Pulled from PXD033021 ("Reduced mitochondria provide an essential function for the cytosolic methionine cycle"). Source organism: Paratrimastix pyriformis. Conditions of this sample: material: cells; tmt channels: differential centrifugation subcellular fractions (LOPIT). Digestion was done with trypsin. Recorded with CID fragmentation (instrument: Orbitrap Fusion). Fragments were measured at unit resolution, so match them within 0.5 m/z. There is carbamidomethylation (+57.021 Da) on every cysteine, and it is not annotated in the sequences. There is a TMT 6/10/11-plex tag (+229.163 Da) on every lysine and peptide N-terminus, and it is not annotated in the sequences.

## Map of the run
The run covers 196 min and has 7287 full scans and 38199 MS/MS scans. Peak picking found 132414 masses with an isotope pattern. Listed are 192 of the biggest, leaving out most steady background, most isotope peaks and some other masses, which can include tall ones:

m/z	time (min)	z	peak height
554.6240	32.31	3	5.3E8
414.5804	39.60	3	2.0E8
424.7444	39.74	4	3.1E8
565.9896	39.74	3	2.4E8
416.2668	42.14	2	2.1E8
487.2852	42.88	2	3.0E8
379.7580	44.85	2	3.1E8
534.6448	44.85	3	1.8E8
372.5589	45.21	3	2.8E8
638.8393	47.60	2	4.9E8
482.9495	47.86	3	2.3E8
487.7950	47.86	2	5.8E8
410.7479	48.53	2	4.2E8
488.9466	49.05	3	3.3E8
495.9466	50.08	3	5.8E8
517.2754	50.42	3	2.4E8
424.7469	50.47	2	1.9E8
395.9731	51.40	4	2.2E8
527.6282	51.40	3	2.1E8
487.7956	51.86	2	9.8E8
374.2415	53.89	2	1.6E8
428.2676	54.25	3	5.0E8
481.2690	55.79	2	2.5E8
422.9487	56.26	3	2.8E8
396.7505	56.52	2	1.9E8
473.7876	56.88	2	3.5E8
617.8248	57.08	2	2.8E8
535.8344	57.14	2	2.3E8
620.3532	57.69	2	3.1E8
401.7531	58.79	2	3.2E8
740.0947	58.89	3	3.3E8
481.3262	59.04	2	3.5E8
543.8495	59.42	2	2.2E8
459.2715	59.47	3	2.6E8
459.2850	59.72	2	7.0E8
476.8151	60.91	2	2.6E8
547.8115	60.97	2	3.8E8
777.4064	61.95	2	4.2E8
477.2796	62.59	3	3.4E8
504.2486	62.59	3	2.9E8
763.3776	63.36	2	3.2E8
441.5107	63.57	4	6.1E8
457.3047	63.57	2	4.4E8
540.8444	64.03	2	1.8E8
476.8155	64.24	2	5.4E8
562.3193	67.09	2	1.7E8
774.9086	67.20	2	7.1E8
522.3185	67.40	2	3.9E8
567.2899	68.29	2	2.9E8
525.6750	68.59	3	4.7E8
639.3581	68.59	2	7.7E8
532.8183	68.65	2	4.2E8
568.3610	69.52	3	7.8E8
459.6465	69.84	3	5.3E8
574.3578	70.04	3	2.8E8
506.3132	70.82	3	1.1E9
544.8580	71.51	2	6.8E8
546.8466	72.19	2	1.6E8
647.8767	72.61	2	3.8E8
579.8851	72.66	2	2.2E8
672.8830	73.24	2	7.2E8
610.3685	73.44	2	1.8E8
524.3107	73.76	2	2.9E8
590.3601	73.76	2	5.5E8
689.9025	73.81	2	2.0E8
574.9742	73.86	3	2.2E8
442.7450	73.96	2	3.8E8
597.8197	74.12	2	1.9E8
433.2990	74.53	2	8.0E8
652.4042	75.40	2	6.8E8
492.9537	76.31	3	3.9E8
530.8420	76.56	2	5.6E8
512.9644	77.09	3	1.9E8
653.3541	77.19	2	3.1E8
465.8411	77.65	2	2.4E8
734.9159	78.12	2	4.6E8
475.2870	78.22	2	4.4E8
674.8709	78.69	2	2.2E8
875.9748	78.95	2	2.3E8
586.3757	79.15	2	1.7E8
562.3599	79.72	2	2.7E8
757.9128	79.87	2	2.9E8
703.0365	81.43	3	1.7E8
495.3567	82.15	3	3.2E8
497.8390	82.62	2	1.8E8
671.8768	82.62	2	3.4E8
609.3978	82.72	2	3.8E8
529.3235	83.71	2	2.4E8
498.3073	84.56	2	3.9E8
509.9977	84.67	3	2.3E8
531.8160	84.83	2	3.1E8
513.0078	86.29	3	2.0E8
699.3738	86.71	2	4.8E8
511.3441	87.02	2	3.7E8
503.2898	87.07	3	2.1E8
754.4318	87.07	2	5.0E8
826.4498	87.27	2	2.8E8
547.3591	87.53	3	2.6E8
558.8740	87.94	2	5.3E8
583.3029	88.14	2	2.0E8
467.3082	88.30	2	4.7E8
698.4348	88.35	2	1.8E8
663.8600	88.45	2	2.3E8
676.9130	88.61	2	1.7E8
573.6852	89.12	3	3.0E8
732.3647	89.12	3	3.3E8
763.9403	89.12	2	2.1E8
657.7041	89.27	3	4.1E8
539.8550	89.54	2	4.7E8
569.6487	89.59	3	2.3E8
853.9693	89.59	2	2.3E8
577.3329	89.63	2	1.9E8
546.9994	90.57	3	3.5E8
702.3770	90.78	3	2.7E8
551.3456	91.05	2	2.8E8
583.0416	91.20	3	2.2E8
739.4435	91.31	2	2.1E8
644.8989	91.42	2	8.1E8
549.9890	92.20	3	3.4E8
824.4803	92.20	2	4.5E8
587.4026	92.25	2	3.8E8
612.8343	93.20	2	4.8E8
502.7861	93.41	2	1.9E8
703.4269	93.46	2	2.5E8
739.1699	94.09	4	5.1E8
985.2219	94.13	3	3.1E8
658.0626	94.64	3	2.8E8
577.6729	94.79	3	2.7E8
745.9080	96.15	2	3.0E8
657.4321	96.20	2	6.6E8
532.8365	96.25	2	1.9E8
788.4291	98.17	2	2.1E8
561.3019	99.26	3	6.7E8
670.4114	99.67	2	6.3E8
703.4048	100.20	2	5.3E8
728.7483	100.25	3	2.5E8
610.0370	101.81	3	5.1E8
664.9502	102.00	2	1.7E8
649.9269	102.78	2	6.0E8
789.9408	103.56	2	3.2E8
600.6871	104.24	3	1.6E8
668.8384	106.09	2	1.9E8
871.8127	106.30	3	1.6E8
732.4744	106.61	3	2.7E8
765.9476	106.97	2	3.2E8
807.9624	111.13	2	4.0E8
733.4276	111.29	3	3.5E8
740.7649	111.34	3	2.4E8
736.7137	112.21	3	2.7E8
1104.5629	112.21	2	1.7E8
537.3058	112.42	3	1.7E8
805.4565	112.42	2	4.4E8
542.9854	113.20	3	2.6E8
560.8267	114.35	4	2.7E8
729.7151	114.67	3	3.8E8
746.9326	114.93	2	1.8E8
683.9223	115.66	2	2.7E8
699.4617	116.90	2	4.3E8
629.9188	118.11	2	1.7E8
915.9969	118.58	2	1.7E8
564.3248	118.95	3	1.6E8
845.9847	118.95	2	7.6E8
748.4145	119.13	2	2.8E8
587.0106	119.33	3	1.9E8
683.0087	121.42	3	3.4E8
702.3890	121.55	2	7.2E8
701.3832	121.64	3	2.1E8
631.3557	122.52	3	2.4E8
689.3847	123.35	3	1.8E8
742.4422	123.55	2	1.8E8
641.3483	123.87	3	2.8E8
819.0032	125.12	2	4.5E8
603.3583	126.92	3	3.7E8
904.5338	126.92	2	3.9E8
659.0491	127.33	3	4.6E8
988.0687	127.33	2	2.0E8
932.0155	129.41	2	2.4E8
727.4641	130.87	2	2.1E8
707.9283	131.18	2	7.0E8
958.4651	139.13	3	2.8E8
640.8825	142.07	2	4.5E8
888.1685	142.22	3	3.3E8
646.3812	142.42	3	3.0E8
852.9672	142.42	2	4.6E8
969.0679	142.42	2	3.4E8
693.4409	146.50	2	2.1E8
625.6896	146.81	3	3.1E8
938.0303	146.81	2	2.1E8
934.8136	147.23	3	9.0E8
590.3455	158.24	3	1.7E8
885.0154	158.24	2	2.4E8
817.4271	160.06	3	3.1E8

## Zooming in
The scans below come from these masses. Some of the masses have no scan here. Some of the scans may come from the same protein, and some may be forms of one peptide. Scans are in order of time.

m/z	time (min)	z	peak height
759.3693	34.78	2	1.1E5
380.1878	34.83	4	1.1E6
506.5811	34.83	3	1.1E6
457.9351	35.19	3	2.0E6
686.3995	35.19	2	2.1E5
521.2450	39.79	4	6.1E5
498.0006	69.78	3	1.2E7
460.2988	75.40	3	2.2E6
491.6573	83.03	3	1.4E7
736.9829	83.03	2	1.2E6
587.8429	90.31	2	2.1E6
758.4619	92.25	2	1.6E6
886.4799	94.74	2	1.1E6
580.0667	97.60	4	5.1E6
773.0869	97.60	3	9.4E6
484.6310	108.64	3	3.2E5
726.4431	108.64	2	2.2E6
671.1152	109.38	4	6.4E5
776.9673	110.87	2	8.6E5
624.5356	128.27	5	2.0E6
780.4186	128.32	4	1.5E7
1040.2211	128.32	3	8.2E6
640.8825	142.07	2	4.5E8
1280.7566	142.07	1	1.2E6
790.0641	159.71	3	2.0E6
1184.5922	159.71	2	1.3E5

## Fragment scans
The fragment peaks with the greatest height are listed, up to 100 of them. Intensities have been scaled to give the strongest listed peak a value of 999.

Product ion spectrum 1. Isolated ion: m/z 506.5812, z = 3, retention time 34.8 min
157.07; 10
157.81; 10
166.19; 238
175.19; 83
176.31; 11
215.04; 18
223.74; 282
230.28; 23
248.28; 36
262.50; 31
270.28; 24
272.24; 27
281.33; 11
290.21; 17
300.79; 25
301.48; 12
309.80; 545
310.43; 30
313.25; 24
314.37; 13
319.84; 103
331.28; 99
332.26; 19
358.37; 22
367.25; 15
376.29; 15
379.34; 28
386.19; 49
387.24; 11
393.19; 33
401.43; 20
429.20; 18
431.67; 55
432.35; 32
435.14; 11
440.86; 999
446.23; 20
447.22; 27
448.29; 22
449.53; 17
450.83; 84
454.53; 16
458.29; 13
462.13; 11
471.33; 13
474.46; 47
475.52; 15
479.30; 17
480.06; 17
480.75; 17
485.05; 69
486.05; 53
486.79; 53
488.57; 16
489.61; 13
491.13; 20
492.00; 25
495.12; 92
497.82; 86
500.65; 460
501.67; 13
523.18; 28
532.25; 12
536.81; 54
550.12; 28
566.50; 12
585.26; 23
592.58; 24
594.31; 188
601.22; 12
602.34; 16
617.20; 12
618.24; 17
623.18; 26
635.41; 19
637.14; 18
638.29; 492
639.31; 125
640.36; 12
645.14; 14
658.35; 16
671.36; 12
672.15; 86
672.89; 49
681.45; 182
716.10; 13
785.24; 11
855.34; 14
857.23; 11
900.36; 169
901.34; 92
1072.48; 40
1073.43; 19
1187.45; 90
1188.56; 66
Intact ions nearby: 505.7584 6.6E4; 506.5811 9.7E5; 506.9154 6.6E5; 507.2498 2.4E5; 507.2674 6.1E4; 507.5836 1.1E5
Peak identities: y(2)^2+ at 166.19; y(1) at 175.19; y(3)^2+ at 223.74; y(5)^2+ at 309.80; y(2)-H2O at 313.25; b(4)^2+ at 319.84; y(2) at 331.28; b(2) at 386.19; b(2) M+1 at 387.24; b(5)^2+ at 393.19; y(7)-H2O^2+ at 431.67; y(7)^2+ at 440.86; b(6)^2+ at 450.83; prec-H2O^3+ at 500.65; b(3) at 523.18; b(8)^2+ at 536.81; b(9)-H2O^2+ at 585.26; b(9)^2+ at 594.31; b(4) at 638.29; b(4) M+1 at 639.31; b(10)^2+ at 672.15; b(6) at 900.36; b(6) M+1 at 901.34; b(8) at 1072.48; b(8) M+1 at 1073.43; b(9) at 1187.45; b(9) M+1 at 1188.56
Sequences that fit:
1. GVHDFDGDDRR: 0.99
Protein: Splicing factor U2af 38 kDa subunit (PAPYR_10114, A0ABQ8UDX5)

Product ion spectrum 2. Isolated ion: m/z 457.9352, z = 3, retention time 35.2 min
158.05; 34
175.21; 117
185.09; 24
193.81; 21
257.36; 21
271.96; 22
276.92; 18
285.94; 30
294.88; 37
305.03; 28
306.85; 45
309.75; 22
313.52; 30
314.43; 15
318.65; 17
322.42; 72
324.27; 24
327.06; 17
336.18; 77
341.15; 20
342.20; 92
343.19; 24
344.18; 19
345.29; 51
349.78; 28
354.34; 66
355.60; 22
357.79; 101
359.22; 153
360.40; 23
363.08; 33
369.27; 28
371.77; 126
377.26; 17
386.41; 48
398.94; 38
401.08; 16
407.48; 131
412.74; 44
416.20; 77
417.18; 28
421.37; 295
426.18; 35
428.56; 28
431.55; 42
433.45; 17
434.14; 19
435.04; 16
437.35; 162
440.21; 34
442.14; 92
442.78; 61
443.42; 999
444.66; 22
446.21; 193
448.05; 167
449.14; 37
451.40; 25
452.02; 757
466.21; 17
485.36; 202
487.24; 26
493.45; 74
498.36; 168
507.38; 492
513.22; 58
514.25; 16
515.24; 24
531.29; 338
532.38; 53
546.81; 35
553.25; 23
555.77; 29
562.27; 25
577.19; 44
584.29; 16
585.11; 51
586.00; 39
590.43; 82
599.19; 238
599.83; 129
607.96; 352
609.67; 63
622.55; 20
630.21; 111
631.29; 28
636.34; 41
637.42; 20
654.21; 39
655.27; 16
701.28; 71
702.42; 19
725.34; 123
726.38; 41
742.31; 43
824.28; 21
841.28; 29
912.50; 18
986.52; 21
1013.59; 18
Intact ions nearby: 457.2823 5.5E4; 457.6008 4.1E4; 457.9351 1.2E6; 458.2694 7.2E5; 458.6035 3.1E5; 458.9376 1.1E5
Peak identities: y(1) at 175.21; y(3)-NH3 or y(7)-H2O^2+ at 342.20; y(3) at 359.22; y(3) M+1 at 360.40; b(5)^2+ at 371.77; b(1) at 386.41; b(6)^2+ at 421.37; y(4)-H2O at 442.14; b(7)-H2O^2+ at 448.05; prec-H2O^3+ at 452.02; b(8)-H2O^2+ at 498.36; b(8)^2+ at 507.38; y(5) at 531.29; y(5) M+1 at 532.38; b(10)-H2O^2+ at 590.43; b(10)^2+ at 599.19; y(6) at 630.21; y(6) M+1 at 631.29; y(7) at 701.28; y(7) M+1 at 702.42; b(5) at 742.31; y(10) at 986.52; b(8) at 1013.59
Sequences that fit:
1. RPSTAVATPSR: 0.99
Protein: Uncharacterized protein (PAPYR_9296, A0ABQ8U8R2)

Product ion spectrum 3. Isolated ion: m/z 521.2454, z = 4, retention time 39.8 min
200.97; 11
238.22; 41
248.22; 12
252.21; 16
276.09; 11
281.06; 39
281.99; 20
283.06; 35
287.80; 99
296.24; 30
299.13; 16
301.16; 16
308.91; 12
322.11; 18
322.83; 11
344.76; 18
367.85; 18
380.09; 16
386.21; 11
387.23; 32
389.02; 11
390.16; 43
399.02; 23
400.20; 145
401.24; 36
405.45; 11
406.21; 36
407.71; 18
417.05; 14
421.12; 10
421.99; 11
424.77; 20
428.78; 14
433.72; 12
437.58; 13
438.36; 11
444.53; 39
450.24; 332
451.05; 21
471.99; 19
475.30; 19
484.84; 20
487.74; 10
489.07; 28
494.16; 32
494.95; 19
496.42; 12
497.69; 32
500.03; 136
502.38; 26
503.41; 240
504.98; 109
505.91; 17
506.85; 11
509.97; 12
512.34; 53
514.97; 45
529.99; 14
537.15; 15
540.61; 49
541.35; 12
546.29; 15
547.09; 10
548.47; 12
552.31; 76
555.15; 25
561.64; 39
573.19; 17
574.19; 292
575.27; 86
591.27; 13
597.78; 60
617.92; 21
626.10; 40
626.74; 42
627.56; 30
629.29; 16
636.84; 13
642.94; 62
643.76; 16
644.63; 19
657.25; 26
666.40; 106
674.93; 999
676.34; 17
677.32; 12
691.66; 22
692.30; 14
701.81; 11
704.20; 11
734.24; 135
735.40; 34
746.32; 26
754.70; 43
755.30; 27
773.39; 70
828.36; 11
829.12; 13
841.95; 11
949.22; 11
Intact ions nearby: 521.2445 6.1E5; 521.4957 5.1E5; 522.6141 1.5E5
Peak identities: b(3)^2+ at 287.80; b(1) at 390.16; y(3) at 400.20; y(3) M+1 at 401.24; y(11)^3+ at 450.24; b(2) at 503.41; b(3) at 574.19; b(3) M+1 at 575.27; y(9)^2+ at 597.78; y(11)^2+ at 674.93; b(4) at 734.24; b(4) M+1 at 735.40; y(12)^2+ at 754.70; b(11)^2+ at 773.39
Sequences that fit:
1. CLACPGNHDQYHPQR: 0.99
Protein: Calcineurin-like phosphoesterase domain-containing protein (PAPYR_4980, A0ABQ8UIX6)

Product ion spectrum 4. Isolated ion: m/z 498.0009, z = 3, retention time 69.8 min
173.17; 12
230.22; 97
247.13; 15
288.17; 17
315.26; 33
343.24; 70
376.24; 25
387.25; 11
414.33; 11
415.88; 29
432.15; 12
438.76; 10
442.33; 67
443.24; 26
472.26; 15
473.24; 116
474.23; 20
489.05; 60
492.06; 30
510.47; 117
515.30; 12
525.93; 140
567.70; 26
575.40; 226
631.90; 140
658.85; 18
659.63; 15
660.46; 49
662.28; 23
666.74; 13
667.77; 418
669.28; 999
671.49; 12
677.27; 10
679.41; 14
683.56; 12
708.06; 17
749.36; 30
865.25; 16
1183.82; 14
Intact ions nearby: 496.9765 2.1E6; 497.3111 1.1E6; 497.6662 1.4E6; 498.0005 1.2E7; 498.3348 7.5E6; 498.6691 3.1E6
Peak identities: a(1) at 315.26; b(1) at 343.24; y(1) at 376.24; y(3)^2+ at 415.88; b(2) at 442.33; b(2) M+1 at 443.24; y(2) at 473.24; y(2) M+1 at 474.23; prec-H2O^3+ at 492.06; b(5)^2+ at 510.47; y(5)^2+ at 525.93; y(6)^2+ at 575.40; b(4) at 662.28
Sequences that fit:
1. LVGYKPK: 0.99
Protein: 60S ribosomal protein L5 (PAPYR_5505, A0ABQ8UHN3)

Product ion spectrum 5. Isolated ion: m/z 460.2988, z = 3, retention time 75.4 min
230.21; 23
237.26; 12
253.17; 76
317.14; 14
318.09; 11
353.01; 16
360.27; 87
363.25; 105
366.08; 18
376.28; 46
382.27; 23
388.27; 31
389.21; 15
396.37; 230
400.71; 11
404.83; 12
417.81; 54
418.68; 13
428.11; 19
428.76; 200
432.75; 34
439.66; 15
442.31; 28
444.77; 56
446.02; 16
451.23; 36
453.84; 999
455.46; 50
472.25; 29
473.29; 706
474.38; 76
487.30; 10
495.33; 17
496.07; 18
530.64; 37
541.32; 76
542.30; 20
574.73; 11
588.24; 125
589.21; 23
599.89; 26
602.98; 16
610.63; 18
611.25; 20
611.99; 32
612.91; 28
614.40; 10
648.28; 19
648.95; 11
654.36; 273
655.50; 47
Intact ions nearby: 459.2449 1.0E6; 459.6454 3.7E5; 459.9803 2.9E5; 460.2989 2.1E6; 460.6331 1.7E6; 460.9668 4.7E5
Peak identities: y(4)^2+ at 363.25; y(1) at 376.28; b(5)^2+ at 396.37; b(6)^2+ at 453.84; y(2) at 473.29; y(2) M+1 at 474.38; b(3) at 541.32; b(3) M+1 at 542.30; y(3) at 588.24; y(3) M+1 at 589.21; b(4) at 654.36; b(4) M+1 at 655.50
Sequences that fit:
1. VVLLHDPK: 0.99
Protein: Calcineurin-like phosphoesterase domain-containing protein (PAPYR_4980, A0ABQ8UIX6)

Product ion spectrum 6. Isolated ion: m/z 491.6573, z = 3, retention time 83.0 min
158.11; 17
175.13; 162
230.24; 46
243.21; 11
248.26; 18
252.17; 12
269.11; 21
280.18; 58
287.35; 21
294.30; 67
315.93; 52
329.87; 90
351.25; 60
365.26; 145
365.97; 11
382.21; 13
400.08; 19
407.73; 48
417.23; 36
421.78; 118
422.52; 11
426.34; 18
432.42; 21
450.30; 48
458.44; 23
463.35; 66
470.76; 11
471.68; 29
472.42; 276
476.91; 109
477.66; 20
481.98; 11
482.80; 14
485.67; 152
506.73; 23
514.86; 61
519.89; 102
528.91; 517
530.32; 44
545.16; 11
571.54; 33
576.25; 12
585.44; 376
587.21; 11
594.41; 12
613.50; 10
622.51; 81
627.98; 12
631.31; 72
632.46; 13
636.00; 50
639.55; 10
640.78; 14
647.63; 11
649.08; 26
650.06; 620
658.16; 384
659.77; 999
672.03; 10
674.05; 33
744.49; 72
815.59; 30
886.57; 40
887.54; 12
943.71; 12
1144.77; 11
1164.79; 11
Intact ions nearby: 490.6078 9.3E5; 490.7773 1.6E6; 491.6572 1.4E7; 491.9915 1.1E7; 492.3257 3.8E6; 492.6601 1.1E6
Peak identities: y(1) at 175.13; b(1)^2+ at 294.30; b(2)^2+ at 329.87; b(3)^2+ at 365.26; y(3) at 417.23; b(4)^2+ at 421.78; b(5)-H2O^2+ at 463.35; b(5)^2+ at 472.42; prec-H2O^3+ at 485.67; b(6)-H2O^2+ at 519.89; b(6)^2+ at 528.91; y(4) at 530.32; b(7)^2+ at 585.44; y(5) at 631.31; y(5) M+1 at 632.46; b(8)^2+ at 650.06; b(2) at 658.16; y(6) at 744.49; y(7) at 815.59; y(8) at 886.57; y(8) M+1 at 887.54
Sequences that fit:
1. KAALTLLER: 0.99
Protein: 60S ribosomal protein L5 (PAPYR_5505, A0ABQ8UHN3)

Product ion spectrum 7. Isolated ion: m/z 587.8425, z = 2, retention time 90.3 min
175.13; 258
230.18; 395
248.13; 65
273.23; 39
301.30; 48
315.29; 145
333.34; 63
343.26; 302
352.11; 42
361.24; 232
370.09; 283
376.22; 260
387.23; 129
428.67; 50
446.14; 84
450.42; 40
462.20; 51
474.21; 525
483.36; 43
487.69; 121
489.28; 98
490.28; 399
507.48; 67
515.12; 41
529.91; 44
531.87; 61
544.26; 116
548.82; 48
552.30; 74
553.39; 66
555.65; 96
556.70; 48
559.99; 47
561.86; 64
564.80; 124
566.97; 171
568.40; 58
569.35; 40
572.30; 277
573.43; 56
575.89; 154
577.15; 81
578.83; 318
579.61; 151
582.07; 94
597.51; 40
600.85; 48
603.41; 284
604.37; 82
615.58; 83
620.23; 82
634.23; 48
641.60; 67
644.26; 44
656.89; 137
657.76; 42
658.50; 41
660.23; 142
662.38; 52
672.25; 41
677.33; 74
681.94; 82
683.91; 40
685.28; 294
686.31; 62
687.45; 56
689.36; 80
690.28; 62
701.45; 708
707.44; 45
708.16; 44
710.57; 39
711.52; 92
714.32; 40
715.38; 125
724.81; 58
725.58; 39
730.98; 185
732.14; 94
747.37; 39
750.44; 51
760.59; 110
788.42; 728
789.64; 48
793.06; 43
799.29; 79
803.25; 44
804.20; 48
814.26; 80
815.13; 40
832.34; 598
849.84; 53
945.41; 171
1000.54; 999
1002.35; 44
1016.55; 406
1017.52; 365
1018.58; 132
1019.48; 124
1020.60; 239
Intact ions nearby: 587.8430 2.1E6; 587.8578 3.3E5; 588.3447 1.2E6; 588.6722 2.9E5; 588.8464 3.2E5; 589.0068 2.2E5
Peak identities: y(1) at 175.13; a(1) at 315.29; b(1) at 343.26; y(3) at 387.23; b(2) at 490.28; y(5) at 572.30; y(5) M+1 at 573.43; prec-H2O^2+ at 578.83; b(3) at 603.41; b(3) M+1 at 604.37; y(6) at 685.28; y(6) M+1 at 686.31; b(5) at 788.42; y(7) at 832.34; b(7) at 1000.54
Sequences that fit:
1. LFLGQPDR: 0.85
2. another sequence or form: 0.15
Protein: Calcineurin-like phosphoesterase domain-containing protein (PAPYR_4980, A0ABQ8UIX6)

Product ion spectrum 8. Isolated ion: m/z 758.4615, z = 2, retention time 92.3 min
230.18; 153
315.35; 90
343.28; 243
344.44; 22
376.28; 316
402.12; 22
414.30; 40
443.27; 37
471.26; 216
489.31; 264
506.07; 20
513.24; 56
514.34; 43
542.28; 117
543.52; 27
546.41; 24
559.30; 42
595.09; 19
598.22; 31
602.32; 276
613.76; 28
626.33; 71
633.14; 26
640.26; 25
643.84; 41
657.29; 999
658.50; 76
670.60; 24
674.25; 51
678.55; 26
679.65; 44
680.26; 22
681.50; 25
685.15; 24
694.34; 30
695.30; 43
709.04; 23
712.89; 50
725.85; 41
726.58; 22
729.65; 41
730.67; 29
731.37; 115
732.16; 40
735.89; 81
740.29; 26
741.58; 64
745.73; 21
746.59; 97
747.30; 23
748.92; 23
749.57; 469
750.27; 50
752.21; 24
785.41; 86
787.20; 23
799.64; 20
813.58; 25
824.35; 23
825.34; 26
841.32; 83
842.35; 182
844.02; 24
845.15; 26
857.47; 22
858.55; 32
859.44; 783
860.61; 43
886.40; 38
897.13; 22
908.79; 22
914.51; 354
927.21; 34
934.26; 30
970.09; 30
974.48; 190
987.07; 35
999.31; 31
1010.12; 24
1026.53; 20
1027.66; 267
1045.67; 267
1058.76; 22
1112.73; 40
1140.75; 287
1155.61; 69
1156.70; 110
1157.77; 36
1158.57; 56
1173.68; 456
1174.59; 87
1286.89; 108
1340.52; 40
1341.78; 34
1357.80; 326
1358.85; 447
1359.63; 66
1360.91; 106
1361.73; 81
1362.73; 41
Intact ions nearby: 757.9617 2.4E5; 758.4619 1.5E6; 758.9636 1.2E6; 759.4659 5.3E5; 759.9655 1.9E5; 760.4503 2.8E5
Peak identities: a(1) at 315.35; b(1) at 343.28; y(1) at 376.28; a(2) at 443.27; b(2) at 471.26; y(2) at 489.31; b(3) at 542.28; y(3) at 602.32; b(4)-NH3 at 640.26; b(4) at 657.29; y(4) at 731.37; prec-H2O^2+ at 749.57; b(5) at 785.41; y(5)-NH3 at 842.35; y(5) at 859.44; y(5) M+1 at 860.61; b(6) at 914.51; y(6) at 974.48; b(7) at 1027.66; y(7) at 1045.67; b(8) at 1140.75; y(8)-H2O at 1155.61; y(8)-NH3 at 1156.70; y(8)-NH3 M+1 at 1157.77; y(8) at 1173.68; y(8) M+1 at 1174.59
Sequences that fit:
1. IQADQELLK: 0.99
Protein: Uncharacterized protein (PAPYR_9296, A0ABQ8U8R2)

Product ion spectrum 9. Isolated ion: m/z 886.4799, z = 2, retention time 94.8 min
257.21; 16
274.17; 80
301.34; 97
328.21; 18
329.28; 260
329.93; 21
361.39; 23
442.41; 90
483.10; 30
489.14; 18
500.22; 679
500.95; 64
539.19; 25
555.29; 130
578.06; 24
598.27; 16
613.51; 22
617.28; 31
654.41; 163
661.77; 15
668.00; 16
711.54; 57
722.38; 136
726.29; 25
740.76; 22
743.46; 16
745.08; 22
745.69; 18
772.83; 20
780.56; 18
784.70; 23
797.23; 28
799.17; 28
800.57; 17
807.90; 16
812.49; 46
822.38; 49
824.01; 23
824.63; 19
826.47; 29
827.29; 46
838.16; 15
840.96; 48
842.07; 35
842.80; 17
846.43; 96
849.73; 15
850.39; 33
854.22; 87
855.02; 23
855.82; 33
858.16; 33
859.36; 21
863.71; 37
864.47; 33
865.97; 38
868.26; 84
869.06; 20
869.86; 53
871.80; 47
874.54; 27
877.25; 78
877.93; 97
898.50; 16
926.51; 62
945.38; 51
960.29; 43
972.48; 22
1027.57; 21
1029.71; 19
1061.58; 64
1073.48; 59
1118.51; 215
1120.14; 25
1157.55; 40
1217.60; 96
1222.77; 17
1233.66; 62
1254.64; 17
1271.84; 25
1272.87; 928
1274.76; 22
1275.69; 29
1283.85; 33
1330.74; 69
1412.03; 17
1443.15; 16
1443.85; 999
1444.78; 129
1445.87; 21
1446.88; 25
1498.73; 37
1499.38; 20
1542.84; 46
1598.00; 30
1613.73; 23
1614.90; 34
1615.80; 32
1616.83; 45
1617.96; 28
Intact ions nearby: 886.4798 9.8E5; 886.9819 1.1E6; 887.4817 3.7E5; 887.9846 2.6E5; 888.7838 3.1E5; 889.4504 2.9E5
Peak identities: a(1) at 301.34; b(1) at 329.28; y(2) at 361.39; y(11)^2+ at 722.38; y(6) at 846.43; b(6) at 926.51; y(7) at 945.38; b(7) at 1027.57; y(8) at 1073.48; y(9) at 1233.66; b(9) at 1283.85; y(11) at 1443.85; y(11) M+1 at 1444.78; b(11) at 1598.00
Sequences that fit:
1. VPLCQVTQQQWR: 0.99
Protein: Glycerophosphodiesterase GDE1 (PAPYR_4997, A0ABQ8UIZ0)

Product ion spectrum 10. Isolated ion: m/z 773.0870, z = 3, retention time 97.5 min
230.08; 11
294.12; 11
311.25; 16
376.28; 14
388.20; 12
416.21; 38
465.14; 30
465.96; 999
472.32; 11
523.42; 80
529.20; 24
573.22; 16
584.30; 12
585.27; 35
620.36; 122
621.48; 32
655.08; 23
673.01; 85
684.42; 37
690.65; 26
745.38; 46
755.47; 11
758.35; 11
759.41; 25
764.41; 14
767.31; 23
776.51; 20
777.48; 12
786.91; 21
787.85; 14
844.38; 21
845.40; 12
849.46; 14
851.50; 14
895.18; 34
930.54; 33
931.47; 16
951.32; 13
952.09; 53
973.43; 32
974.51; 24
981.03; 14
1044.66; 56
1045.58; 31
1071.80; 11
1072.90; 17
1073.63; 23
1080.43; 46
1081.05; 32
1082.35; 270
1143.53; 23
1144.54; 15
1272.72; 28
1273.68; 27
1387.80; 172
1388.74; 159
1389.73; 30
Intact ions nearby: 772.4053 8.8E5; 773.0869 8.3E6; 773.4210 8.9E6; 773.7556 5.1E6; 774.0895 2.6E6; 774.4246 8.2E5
Peak identities: y(1) at 376.28; b(2) at 416.21; y(6)^2+ at 465.96; y(2) or y(7)^2+ at 523.42; b(3) at 529.20; y(3) at 620.36; y(3) M+1 at 621.48; y(10)^2+ at 673.01; b(5) at 745.38; y(4)-NH3 at 759.41; prec-H2O^3+ at 767.31; y(4) at 776.51; y(4) M+1 at 777.48; y(12)^2+ at 786.91; b(6) at 844.38; b(6) M+1 at 845.40; y(14)^2+ at 895.18; y(6) at 930.54; y(6) M+1 at 931.47; b(7) at 973.43; b(7) M+1 at 974.51; b(8) at 1044.66; b(9) at 1143.53; b(9) M+1 at 1144.54; b(10) at 1272.72; b(11) at 1387.80; b(11) M+1 at 1388.74
Sequences that fit:
1. GEISEVEAVEDGPRPFK: 0.99
Protein: 60S ribosomal protein L5 (PAPYR_5505, A0ABQ8UHN3)

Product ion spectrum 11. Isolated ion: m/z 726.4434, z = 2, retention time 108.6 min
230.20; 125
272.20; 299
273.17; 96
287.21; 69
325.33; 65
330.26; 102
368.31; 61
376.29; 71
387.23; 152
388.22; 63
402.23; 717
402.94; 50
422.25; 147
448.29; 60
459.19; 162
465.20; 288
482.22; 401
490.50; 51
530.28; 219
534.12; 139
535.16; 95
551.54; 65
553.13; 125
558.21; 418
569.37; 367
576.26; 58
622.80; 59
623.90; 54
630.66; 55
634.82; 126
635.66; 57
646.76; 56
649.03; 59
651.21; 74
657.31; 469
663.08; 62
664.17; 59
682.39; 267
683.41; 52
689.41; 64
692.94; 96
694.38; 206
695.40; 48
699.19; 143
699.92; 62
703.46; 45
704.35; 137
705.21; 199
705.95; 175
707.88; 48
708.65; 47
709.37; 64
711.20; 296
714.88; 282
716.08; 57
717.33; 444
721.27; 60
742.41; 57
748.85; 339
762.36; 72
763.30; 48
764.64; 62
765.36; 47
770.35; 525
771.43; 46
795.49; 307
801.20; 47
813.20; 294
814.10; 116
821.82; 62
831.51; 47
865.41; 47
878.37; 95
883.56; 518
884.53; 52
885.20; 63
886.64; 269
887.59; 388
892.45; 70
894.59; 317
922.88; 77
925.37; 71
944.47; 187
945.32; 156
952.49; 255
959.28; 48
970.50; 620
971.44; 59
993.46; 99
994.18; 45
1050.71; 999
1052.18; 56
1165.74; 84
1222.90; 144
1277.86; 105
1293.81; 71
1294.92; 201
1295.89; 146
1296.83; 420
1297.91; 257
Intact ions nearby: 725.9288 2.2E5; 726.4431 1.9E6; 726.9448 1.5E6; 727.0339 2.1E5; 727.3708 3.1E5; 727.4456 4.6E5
Peak identities: b(1) at 287.21; b(2) at 402.23; b(3) at 459.19; y(4)-NH3 at 465.20; y(4) at 482.22; a(4) at 530.28; b(4) at 558.21; y(5) at 569.37; b(5) at 657.31; y(6) at 682.39; y(6) M+1 at 683.41; prec-H2O^2+ at 717.33; a(6) at 742.41; b(6) at 770.35; b(6) M+1 at 771.43; y(7) at 795.49; b(7) at 883.56; b(7) M+1 at 884.53; y(8) at 894.59; b(8)-H2O at 952.49; b(8) at 970.50; b(8) M+1 at 971.44; y(10) at 1050.71; y(11) at 1165.74; b(11) at 1277.86
Sequences that fit:
1. GDGVVLISPPLR: 0.99
Protein: LSM3 (PAPYR_190, A0ABQ8UWX9)

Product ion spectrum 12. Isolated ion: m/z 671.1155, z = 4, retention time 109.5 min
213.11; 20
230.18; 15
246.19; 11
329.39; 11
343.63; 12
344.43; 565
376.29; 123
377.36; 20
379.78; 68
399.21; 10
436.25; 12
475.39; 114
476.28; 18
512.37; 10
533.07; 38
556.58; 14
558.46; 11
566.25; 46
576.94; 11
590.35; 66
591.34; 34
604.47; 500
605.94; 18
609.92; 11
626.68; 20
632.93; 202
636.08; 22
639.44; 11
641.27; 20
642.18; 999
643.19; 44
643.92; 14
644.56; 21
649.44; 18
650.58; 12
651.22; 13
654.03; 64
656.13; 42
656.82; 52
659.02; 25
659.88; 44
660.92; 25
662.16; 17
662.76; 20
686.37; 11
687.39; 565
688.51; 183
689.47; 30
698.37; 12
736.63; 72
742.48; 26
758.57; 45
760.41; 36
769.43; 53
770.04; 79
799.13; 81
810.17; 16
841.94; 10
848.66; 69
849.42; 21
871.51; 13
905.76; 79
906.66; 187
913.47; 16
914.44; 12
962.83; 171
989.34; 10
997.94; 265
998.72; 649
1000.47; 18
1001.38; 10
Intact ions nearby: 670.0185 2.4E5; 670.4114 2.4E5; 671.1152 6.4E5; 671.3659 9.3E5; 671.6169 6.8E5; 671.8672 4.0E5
Peak identities: y(4)^2+ or b(4)^2+ at 344.43; y(1) at 376.29; y(1) M+1 at 377.36; y(5)^2+ at 379.78; y(2) at 475.39; y(2) M+1 at 476.28; y(3) at 590.35; b(13)^3+ at 604.47; b(14)^3+ at 642.18; y(4) or b(4) at 687.39; b(10)^2+ at 742.48; y(5) at 758.57; b(11)^2+ at 799.13; b(12)^2+ at 848.66; b(14)^2+ at 962.83; y(15)^2+ or b(15)^2+ at 997.94
Sequences that fit:
1. DQTLMIHHDYLVDIAPDVK: 0.99
Protein: Glycerophosphodiesterase GDE1 (PAPYR_4997, A0ABQ8UIZ0)

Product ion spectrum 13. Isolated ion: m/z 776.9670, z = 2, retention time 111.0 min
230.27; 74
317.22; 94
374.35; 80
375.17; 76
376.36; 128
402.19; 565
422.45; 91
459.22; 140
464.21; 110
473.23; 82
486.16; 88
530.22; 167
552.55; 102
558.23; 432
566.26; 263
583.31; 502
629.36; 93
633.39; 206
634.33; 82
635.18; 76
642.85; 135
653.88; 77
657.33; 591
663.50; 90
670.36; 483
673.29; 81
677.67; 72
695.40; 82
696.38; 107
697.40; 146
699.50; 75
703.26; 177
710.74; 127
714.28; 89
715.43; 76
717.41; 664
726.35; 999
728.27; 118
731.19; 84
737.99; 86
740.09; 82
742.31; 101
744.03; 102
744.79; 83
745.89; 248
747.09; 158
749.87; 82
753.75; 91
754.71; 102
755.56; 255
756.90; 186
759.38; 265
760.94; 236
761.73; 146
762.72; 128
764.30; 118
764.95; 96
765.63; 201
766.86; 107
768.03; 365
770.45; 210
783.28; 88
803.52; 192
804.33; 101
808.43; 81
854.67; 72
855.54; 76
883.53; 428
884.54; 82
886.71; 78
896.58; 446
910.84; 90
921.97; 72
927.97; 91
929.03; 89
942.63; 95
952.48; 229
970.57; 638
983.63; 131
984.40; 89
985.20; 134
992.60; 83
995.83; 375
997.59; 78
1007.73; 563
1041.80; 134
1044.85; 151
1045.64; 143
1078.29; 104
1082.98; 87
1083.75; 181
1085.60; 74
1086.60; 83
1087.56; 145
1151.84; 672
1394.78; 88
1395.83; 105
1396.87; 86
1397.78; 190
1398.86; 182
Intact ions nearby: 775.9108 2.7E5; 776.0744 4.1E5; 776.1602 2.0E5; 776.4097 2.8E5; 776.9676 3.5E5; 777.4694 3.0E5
Relative to scan 11, this peptide measures about 101.05 Da heavier. Shared peaks include that scan's b(2), b(3), b(4), b(5), b(6), b(7) and b(8). Moved by the same mass: that scan's y(4) to 583.31 (y(5) here), y(5) to 670.36 (y(6) here), y(7) to 896.58 (y(8) here), y(8) to 995.83 (y(9) here), y(10) to 1151.84 (y(11) here).
Peak identities: b(2) at 402.19; b(3) at 459.22; y(4) at 486.16; a(4) at 530.22; b(4) at 558.23; y(5) at 583.31; a(5) at 629.36; b(5) at 657.33; y(6) at 670.36; b(12)^2+ at 717.41; prec-H2O^2+ at 768.03; b(6) at 770.45; a(7) at 855.54; b(7) at 883.53; b(7) M+1 at 884.54; y(8) at 896.58; b(8)-H2O at 952.48; b(8) at 970.57; y(9) at 995.83; y(11) at 1151.84
Sequences that fit:
1. GDGVVLISPPLRT: 0.99
Protein: LSM3 (PAPYR_190, A0ABQ8UWX9)

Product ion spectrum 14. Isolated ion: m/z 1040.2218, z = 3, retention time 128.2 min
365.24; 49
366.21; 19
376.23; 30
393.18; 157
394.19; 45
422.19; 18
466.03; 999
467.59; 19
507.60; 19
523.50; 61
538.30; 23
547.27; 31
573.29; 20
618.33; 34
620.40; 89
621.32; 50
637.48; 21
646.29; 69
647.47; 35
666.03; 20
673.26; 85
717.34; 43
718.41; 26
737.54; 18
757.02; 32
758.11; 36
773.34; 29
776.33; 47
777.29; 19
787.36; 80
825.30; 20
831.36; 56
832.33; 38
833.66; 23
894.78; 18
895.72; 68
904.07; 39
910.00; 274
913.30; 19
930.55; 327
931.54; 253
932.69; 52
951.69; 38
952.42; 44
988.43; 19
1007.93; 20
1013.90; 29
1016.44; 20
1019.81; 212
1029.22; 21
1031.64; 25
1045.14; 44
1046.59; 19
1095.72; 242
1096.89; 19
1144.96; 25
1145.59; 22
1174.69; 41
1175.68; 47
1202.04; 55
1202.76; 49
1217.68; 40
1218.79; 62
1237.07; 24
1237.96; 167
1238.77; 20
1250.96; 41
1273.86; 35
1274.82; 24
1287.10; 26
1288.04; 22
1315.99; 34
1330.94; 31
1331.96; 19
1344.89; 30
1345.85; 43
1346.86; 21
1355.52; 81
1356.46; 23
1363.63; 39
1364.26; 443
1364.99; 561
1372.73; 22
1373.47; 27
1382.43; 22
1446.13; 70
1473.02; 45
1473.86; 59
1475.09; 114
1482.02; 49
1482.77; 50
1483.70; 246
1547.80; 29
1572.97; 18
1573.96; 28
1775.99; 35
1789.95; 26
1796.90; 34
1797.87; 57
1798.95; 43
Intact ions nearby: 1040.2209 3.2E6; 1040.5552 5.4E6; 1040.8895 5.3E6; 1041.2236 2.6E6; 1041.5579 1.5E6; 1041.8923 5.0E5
Relative to scan 10, the neutral mass is about 801.40 Da heavier. The peaks in common include scan 10's y(1), y(3), y(10)^2+ and y(12)^2+. Moved by the same mass: scan 10's b(2) to 1217.68 (b(10) here).
Peak identities: a(1) at 365.24; y(1) at 376.23; b(1) at 393.18; b(1) M+1 at 394.19; y(6)^2+ or b(7)^2+ at 466.03; b(3) at 547.27; y(3) at 620.40; b(4) at 646.29; b(4) M+1 at 647.47; y(10)^2+ at 673.26; b(5) at 717.34; b(5) M+1 at 718.41; y(12)^2+ at 787.36; b(6) at 831.36; b(6) M+1 at 832.33; y(6) or b(7) at 930.55; y(15)^2+ at 951.69; b(8) at 1031.64; y(8) at 1174.69; b(10) at 1217.68; y(21)^2+ at 1237.07; y(9) at 1273.86; y(9) M+1 at 1274.82; y(10) at 1344.89; y(24)-NH3^2+ at 1355.52; y(11) at 1473.86; y(12) at 1572.97
Sequences that fit:
1. YPGVANVTGEISEVEAVEDGPRPFK: 0.99
Protein: 60S ribosomal protein L5 (PAPYR_5505, A0ABQ8UHN3)

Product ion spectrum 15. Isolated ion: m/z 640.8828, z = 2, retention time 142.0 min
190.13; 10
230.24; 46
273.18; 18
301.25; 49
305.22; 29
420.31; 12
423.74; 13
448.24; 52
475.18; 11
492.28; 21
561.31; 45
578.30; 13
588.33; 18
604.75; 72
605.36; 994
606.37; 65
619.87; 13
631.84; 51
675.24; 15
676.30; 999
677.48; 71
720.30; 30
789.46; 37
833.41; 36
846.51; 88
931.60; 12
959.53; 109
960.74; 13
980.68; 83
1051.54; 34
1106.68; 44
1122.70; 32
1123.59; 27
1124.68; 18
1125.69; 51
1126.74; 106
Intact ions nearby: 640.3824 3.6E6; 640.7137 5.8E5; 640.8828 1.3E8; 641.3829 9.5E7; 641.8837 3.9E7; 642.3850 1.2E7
Peak identities: a(1) at 273.18; b(1) at 301.25; y(2)-NH3 at 305.22; a(2) at 420.31; b(2) at 448.24; y(4) at 492.28; b(3) at 561.31; y(5) at 605.36; y(5) M+1 at 606.37; prec-H2O^2+ at 631.84; b(4) at 676.30; b(4) M+1 at 677.48; y(6) at 720.30; b(5) at 789.46; y(7) at 833.41; b(6) at 846.51; b(7) at 959.53; y(8) at 980.68; b(8) at 1106.68
Sequences that fit:
1. AFLDIGLFR: 0.99
Protein: 60S ribosomal protein L5 (PAPYR_5505, A0ABQ8UHN3)

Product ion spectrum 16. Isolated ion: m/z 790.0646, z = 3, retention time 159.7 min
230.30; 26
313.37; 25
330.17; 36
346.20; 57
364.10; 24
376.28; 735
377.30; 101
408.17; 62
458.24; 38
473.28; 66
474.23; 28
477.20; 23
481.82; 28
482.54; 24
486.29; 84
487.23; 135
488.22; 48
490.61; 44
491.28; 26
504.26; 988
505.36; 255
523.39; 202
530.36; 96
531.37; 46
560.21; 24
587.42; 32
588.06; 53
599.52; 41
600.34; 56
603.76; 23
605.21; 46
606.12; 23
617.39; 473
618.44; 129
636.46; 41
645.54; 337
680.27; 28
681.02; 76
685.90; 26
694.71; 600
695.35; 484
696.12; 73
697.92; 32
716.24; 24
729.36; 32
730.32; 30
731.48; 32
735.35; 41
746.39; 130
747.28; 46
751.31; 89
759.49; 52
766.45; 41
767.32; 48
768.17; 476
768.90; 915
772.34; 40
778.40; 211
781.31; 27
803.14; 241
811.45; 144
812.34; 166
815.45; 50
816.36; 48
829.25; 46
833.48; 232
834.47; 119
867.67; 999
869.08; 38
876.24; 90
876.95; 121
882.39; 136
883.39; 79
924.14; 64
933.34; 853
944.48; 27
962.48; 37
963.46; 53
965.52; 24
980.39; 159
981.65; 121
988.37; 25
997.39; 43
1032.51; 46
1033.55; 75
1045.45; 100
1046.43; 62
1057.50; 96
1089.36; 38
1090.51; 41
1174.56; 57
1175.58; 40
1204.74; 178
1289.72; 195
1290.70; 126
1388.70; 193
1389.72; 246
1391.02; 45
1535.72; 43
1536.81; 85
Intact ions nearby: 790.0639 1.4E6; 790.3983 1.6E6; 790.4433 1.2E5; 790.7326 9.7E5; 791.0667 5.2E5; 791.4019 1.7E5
Peak identities: a(1) at 330.17; y(1) at 376.28; y(1) M+1 at 377.30; a(2) at 477.20; y(2)-H2O at 486.29; b(2)-H2O or y(2)-NH3 at 487.23; y(2) at 504.26; b(6)^2+ at 523.39; y(3)-NH3 at 600.34; y(3) at 617.39; y(3) M+1 at 618.44; b(8)^2+ at 645.54; b(9)^2+ at 694.71; b(4) at 735.35; y(4) at 746.39; y(4) M+1 at 747.28; b(10)^2+ at 768.17; b(11)-H2O^2+ at 803.14; b(11)^2+ at 812.34; y(5)-H2O at 815.45; y(5) at 833.48; y(5) M+1 at 834.47; b(12)-H2O^2+ at 867.67; b(12)^2+ at 876.24; b(5) at 882.39; b(5) M+1 at 883.39; b(13)^2+ at 933.34; y(6) at 980.39; b(6) at 1045.45; b(6) M+1 at 1046.43; b(7) at 1174.56; b(7) M+1 at 1175.58; b(8) at 1289.72; b(8) M+1 at 1290.70; b(9) at 1388.70; b(10) at 1535.72
Sequences that fit:
1. QFDDFYEDVFSELQK: 0.99
Protein: Splicing factor U2af 38 kDa subunit (PAPYR_10114, A0ABQ8UDX5)

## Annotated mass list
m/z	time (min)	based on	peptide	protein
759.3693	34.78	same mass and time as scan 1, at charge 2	GVHDFDGDDRR	Splicing factor U2af 38 kDa subunit (A0ABQ8UDX5)
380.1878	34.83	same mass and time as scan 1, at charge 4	GVHDFDGDDRR	Splicing factor U2af 38 kDa subunit (A0ABQ8UDX5)
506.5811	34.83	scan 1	GVHDFDGDDRR	Splicing factor U2af 38 kDa subunit (A0ABQ8UDX5)
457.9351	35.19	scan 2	RPSTAVATPSR	Uncharacterized protein (A0ABQ8U8R2)
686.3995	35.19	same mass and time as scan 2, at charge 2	RPSTAVATPSR	Uncharacterized protein (A0ABQ8U8R2)
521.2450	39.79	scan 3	CLACPGNHDQYHPQR	Calcineurin-like phosphoesterase domain-containing protein (A0ABQ8UIX6)
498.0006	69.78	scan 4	LVGYKPK	60S ribosomal protein L5 (A0ABQ8UHN3)
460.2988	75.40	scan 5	VVLLHDPK	Calcineurin-like phosphoesterase domain-containing protein (A0ABQ8UIX6)
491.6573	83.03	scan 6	KAALTLLER	60S ribosomal protein L5 (A0ABQ8UHN3)
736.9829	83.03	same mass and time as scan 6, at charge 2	KAALTLLER	60S ribosomal protein L5 (A0ABQ8UHN3)
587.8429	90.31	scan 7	LFLGQPDR	Calcineurin-like phosphoesterase domain-containing protein (A0ABQ8UIX6)
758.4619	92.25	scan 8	IQADQELLK	Uncharacterized protein (A0ABQ8U8R2)
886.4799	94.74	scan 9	VPLCQVTQQQWR	Glycerophosphodiesterase GDE1 (A0ABQ8UIZ0)
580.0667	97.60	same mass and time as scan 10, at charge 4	GEISEVEAVEDGPRPFK	60S ribosomal protein L5 (A0ABQ8UHN3)
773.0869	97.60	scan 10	GEISEVEAVEDGPRPFK	60S ribosomal protein L5 (A0ABQ8UHN3)
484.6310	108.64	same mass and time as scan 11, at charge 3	GDGVVLISPPLR	LSM3 (A0ABQ8UWX9)
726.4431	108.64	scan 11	GDGVVLISPPLR	LSM3 (A0ABQ8UWX9)
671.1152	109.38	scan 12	DQTLMIHHDYLVDIAPDVK	Glycerophosphodiesterase GDE1 (A0ABQ8UIZ0)
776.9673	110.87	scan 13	GDGVVLISPPLRT	LSM3 (A0ABQ8UWX9)
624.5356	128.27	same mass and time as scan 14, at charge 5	YPGVANVTGEISEVEAVEDGPRPFK	60S ribosomal protein L5 (A0ABQ8UHN3)
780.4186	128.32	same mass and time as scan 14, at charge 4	YPGVANVTGEISEVEAVEDGPRPFK	60S ribosomal protein L5 (A0ABQ8UHN3)
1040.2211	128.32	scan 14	YPGVANVTGEISEVEAVEDGPRPFK	60S ribosomal protein L5 (A0ABQ8UHN3)
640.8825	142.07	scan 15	AFLDIGLFR	60S ribosomal protein L5 (A0ABQ8UHN3)
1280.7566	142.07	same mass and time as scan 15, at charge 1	AFLDIGLFR	60S ribosomal protein L5 (A0ABQ8UHN3)
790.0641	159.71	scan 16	QFDDFYEDVFSELQK	Splicing factor U2af 38 kDa subunit (A0ABQ8UDX5)
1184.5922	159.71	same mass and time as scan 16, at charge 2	QFDDFYEDVFSELQK	Splicing factor U2af 38 kDa subunit (A0ABQ8UDX5)

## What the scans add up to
- Scans 1 and 16: 2 peptides of Splicing factor U2af 38 kDa subunit (PAPYR_10114, A0ABQ8UDX5). These scans cover residues 128-142 and 246-256 of its 540 residues.
- Scans 2 and 8: 2 peptides of Uncharacterized protein (PAPYR_9296, A0ABQ8U8R2). These scans cover residues 129-137 and 362-372 of its 630 residues.
- Scans 3, 5 and 7: 3 peptides of Calcineurin-like phosphoesterase domain-containing protein (PAPYR_4980, A0ABQ8UIX6). These scans cover residues 256-270, 328-335 and 372-379 of its 437 residues.
- Scans 4, 6, 10, 14 and 15: 5 peptides of 60S ribosomal protein L5 (PAPYR_5505, A0ABQ8UHN3). These scans cover residues 279-312, 340-346 and 444-452 of its 472 residues.
- Scans 9 and 12: 2 peptides of Glycerophosphodiesterase GDE1 (PAPYR_4997, A0ABQ8UIZ0). These scans cover residues 386-416 of its 719 residues.
- Scans 11 and 13: 2 peptides of LSM3 (PAPYR_190, A0ABQ8UWX9). These scans cover residues 92-104 of its 104 residues.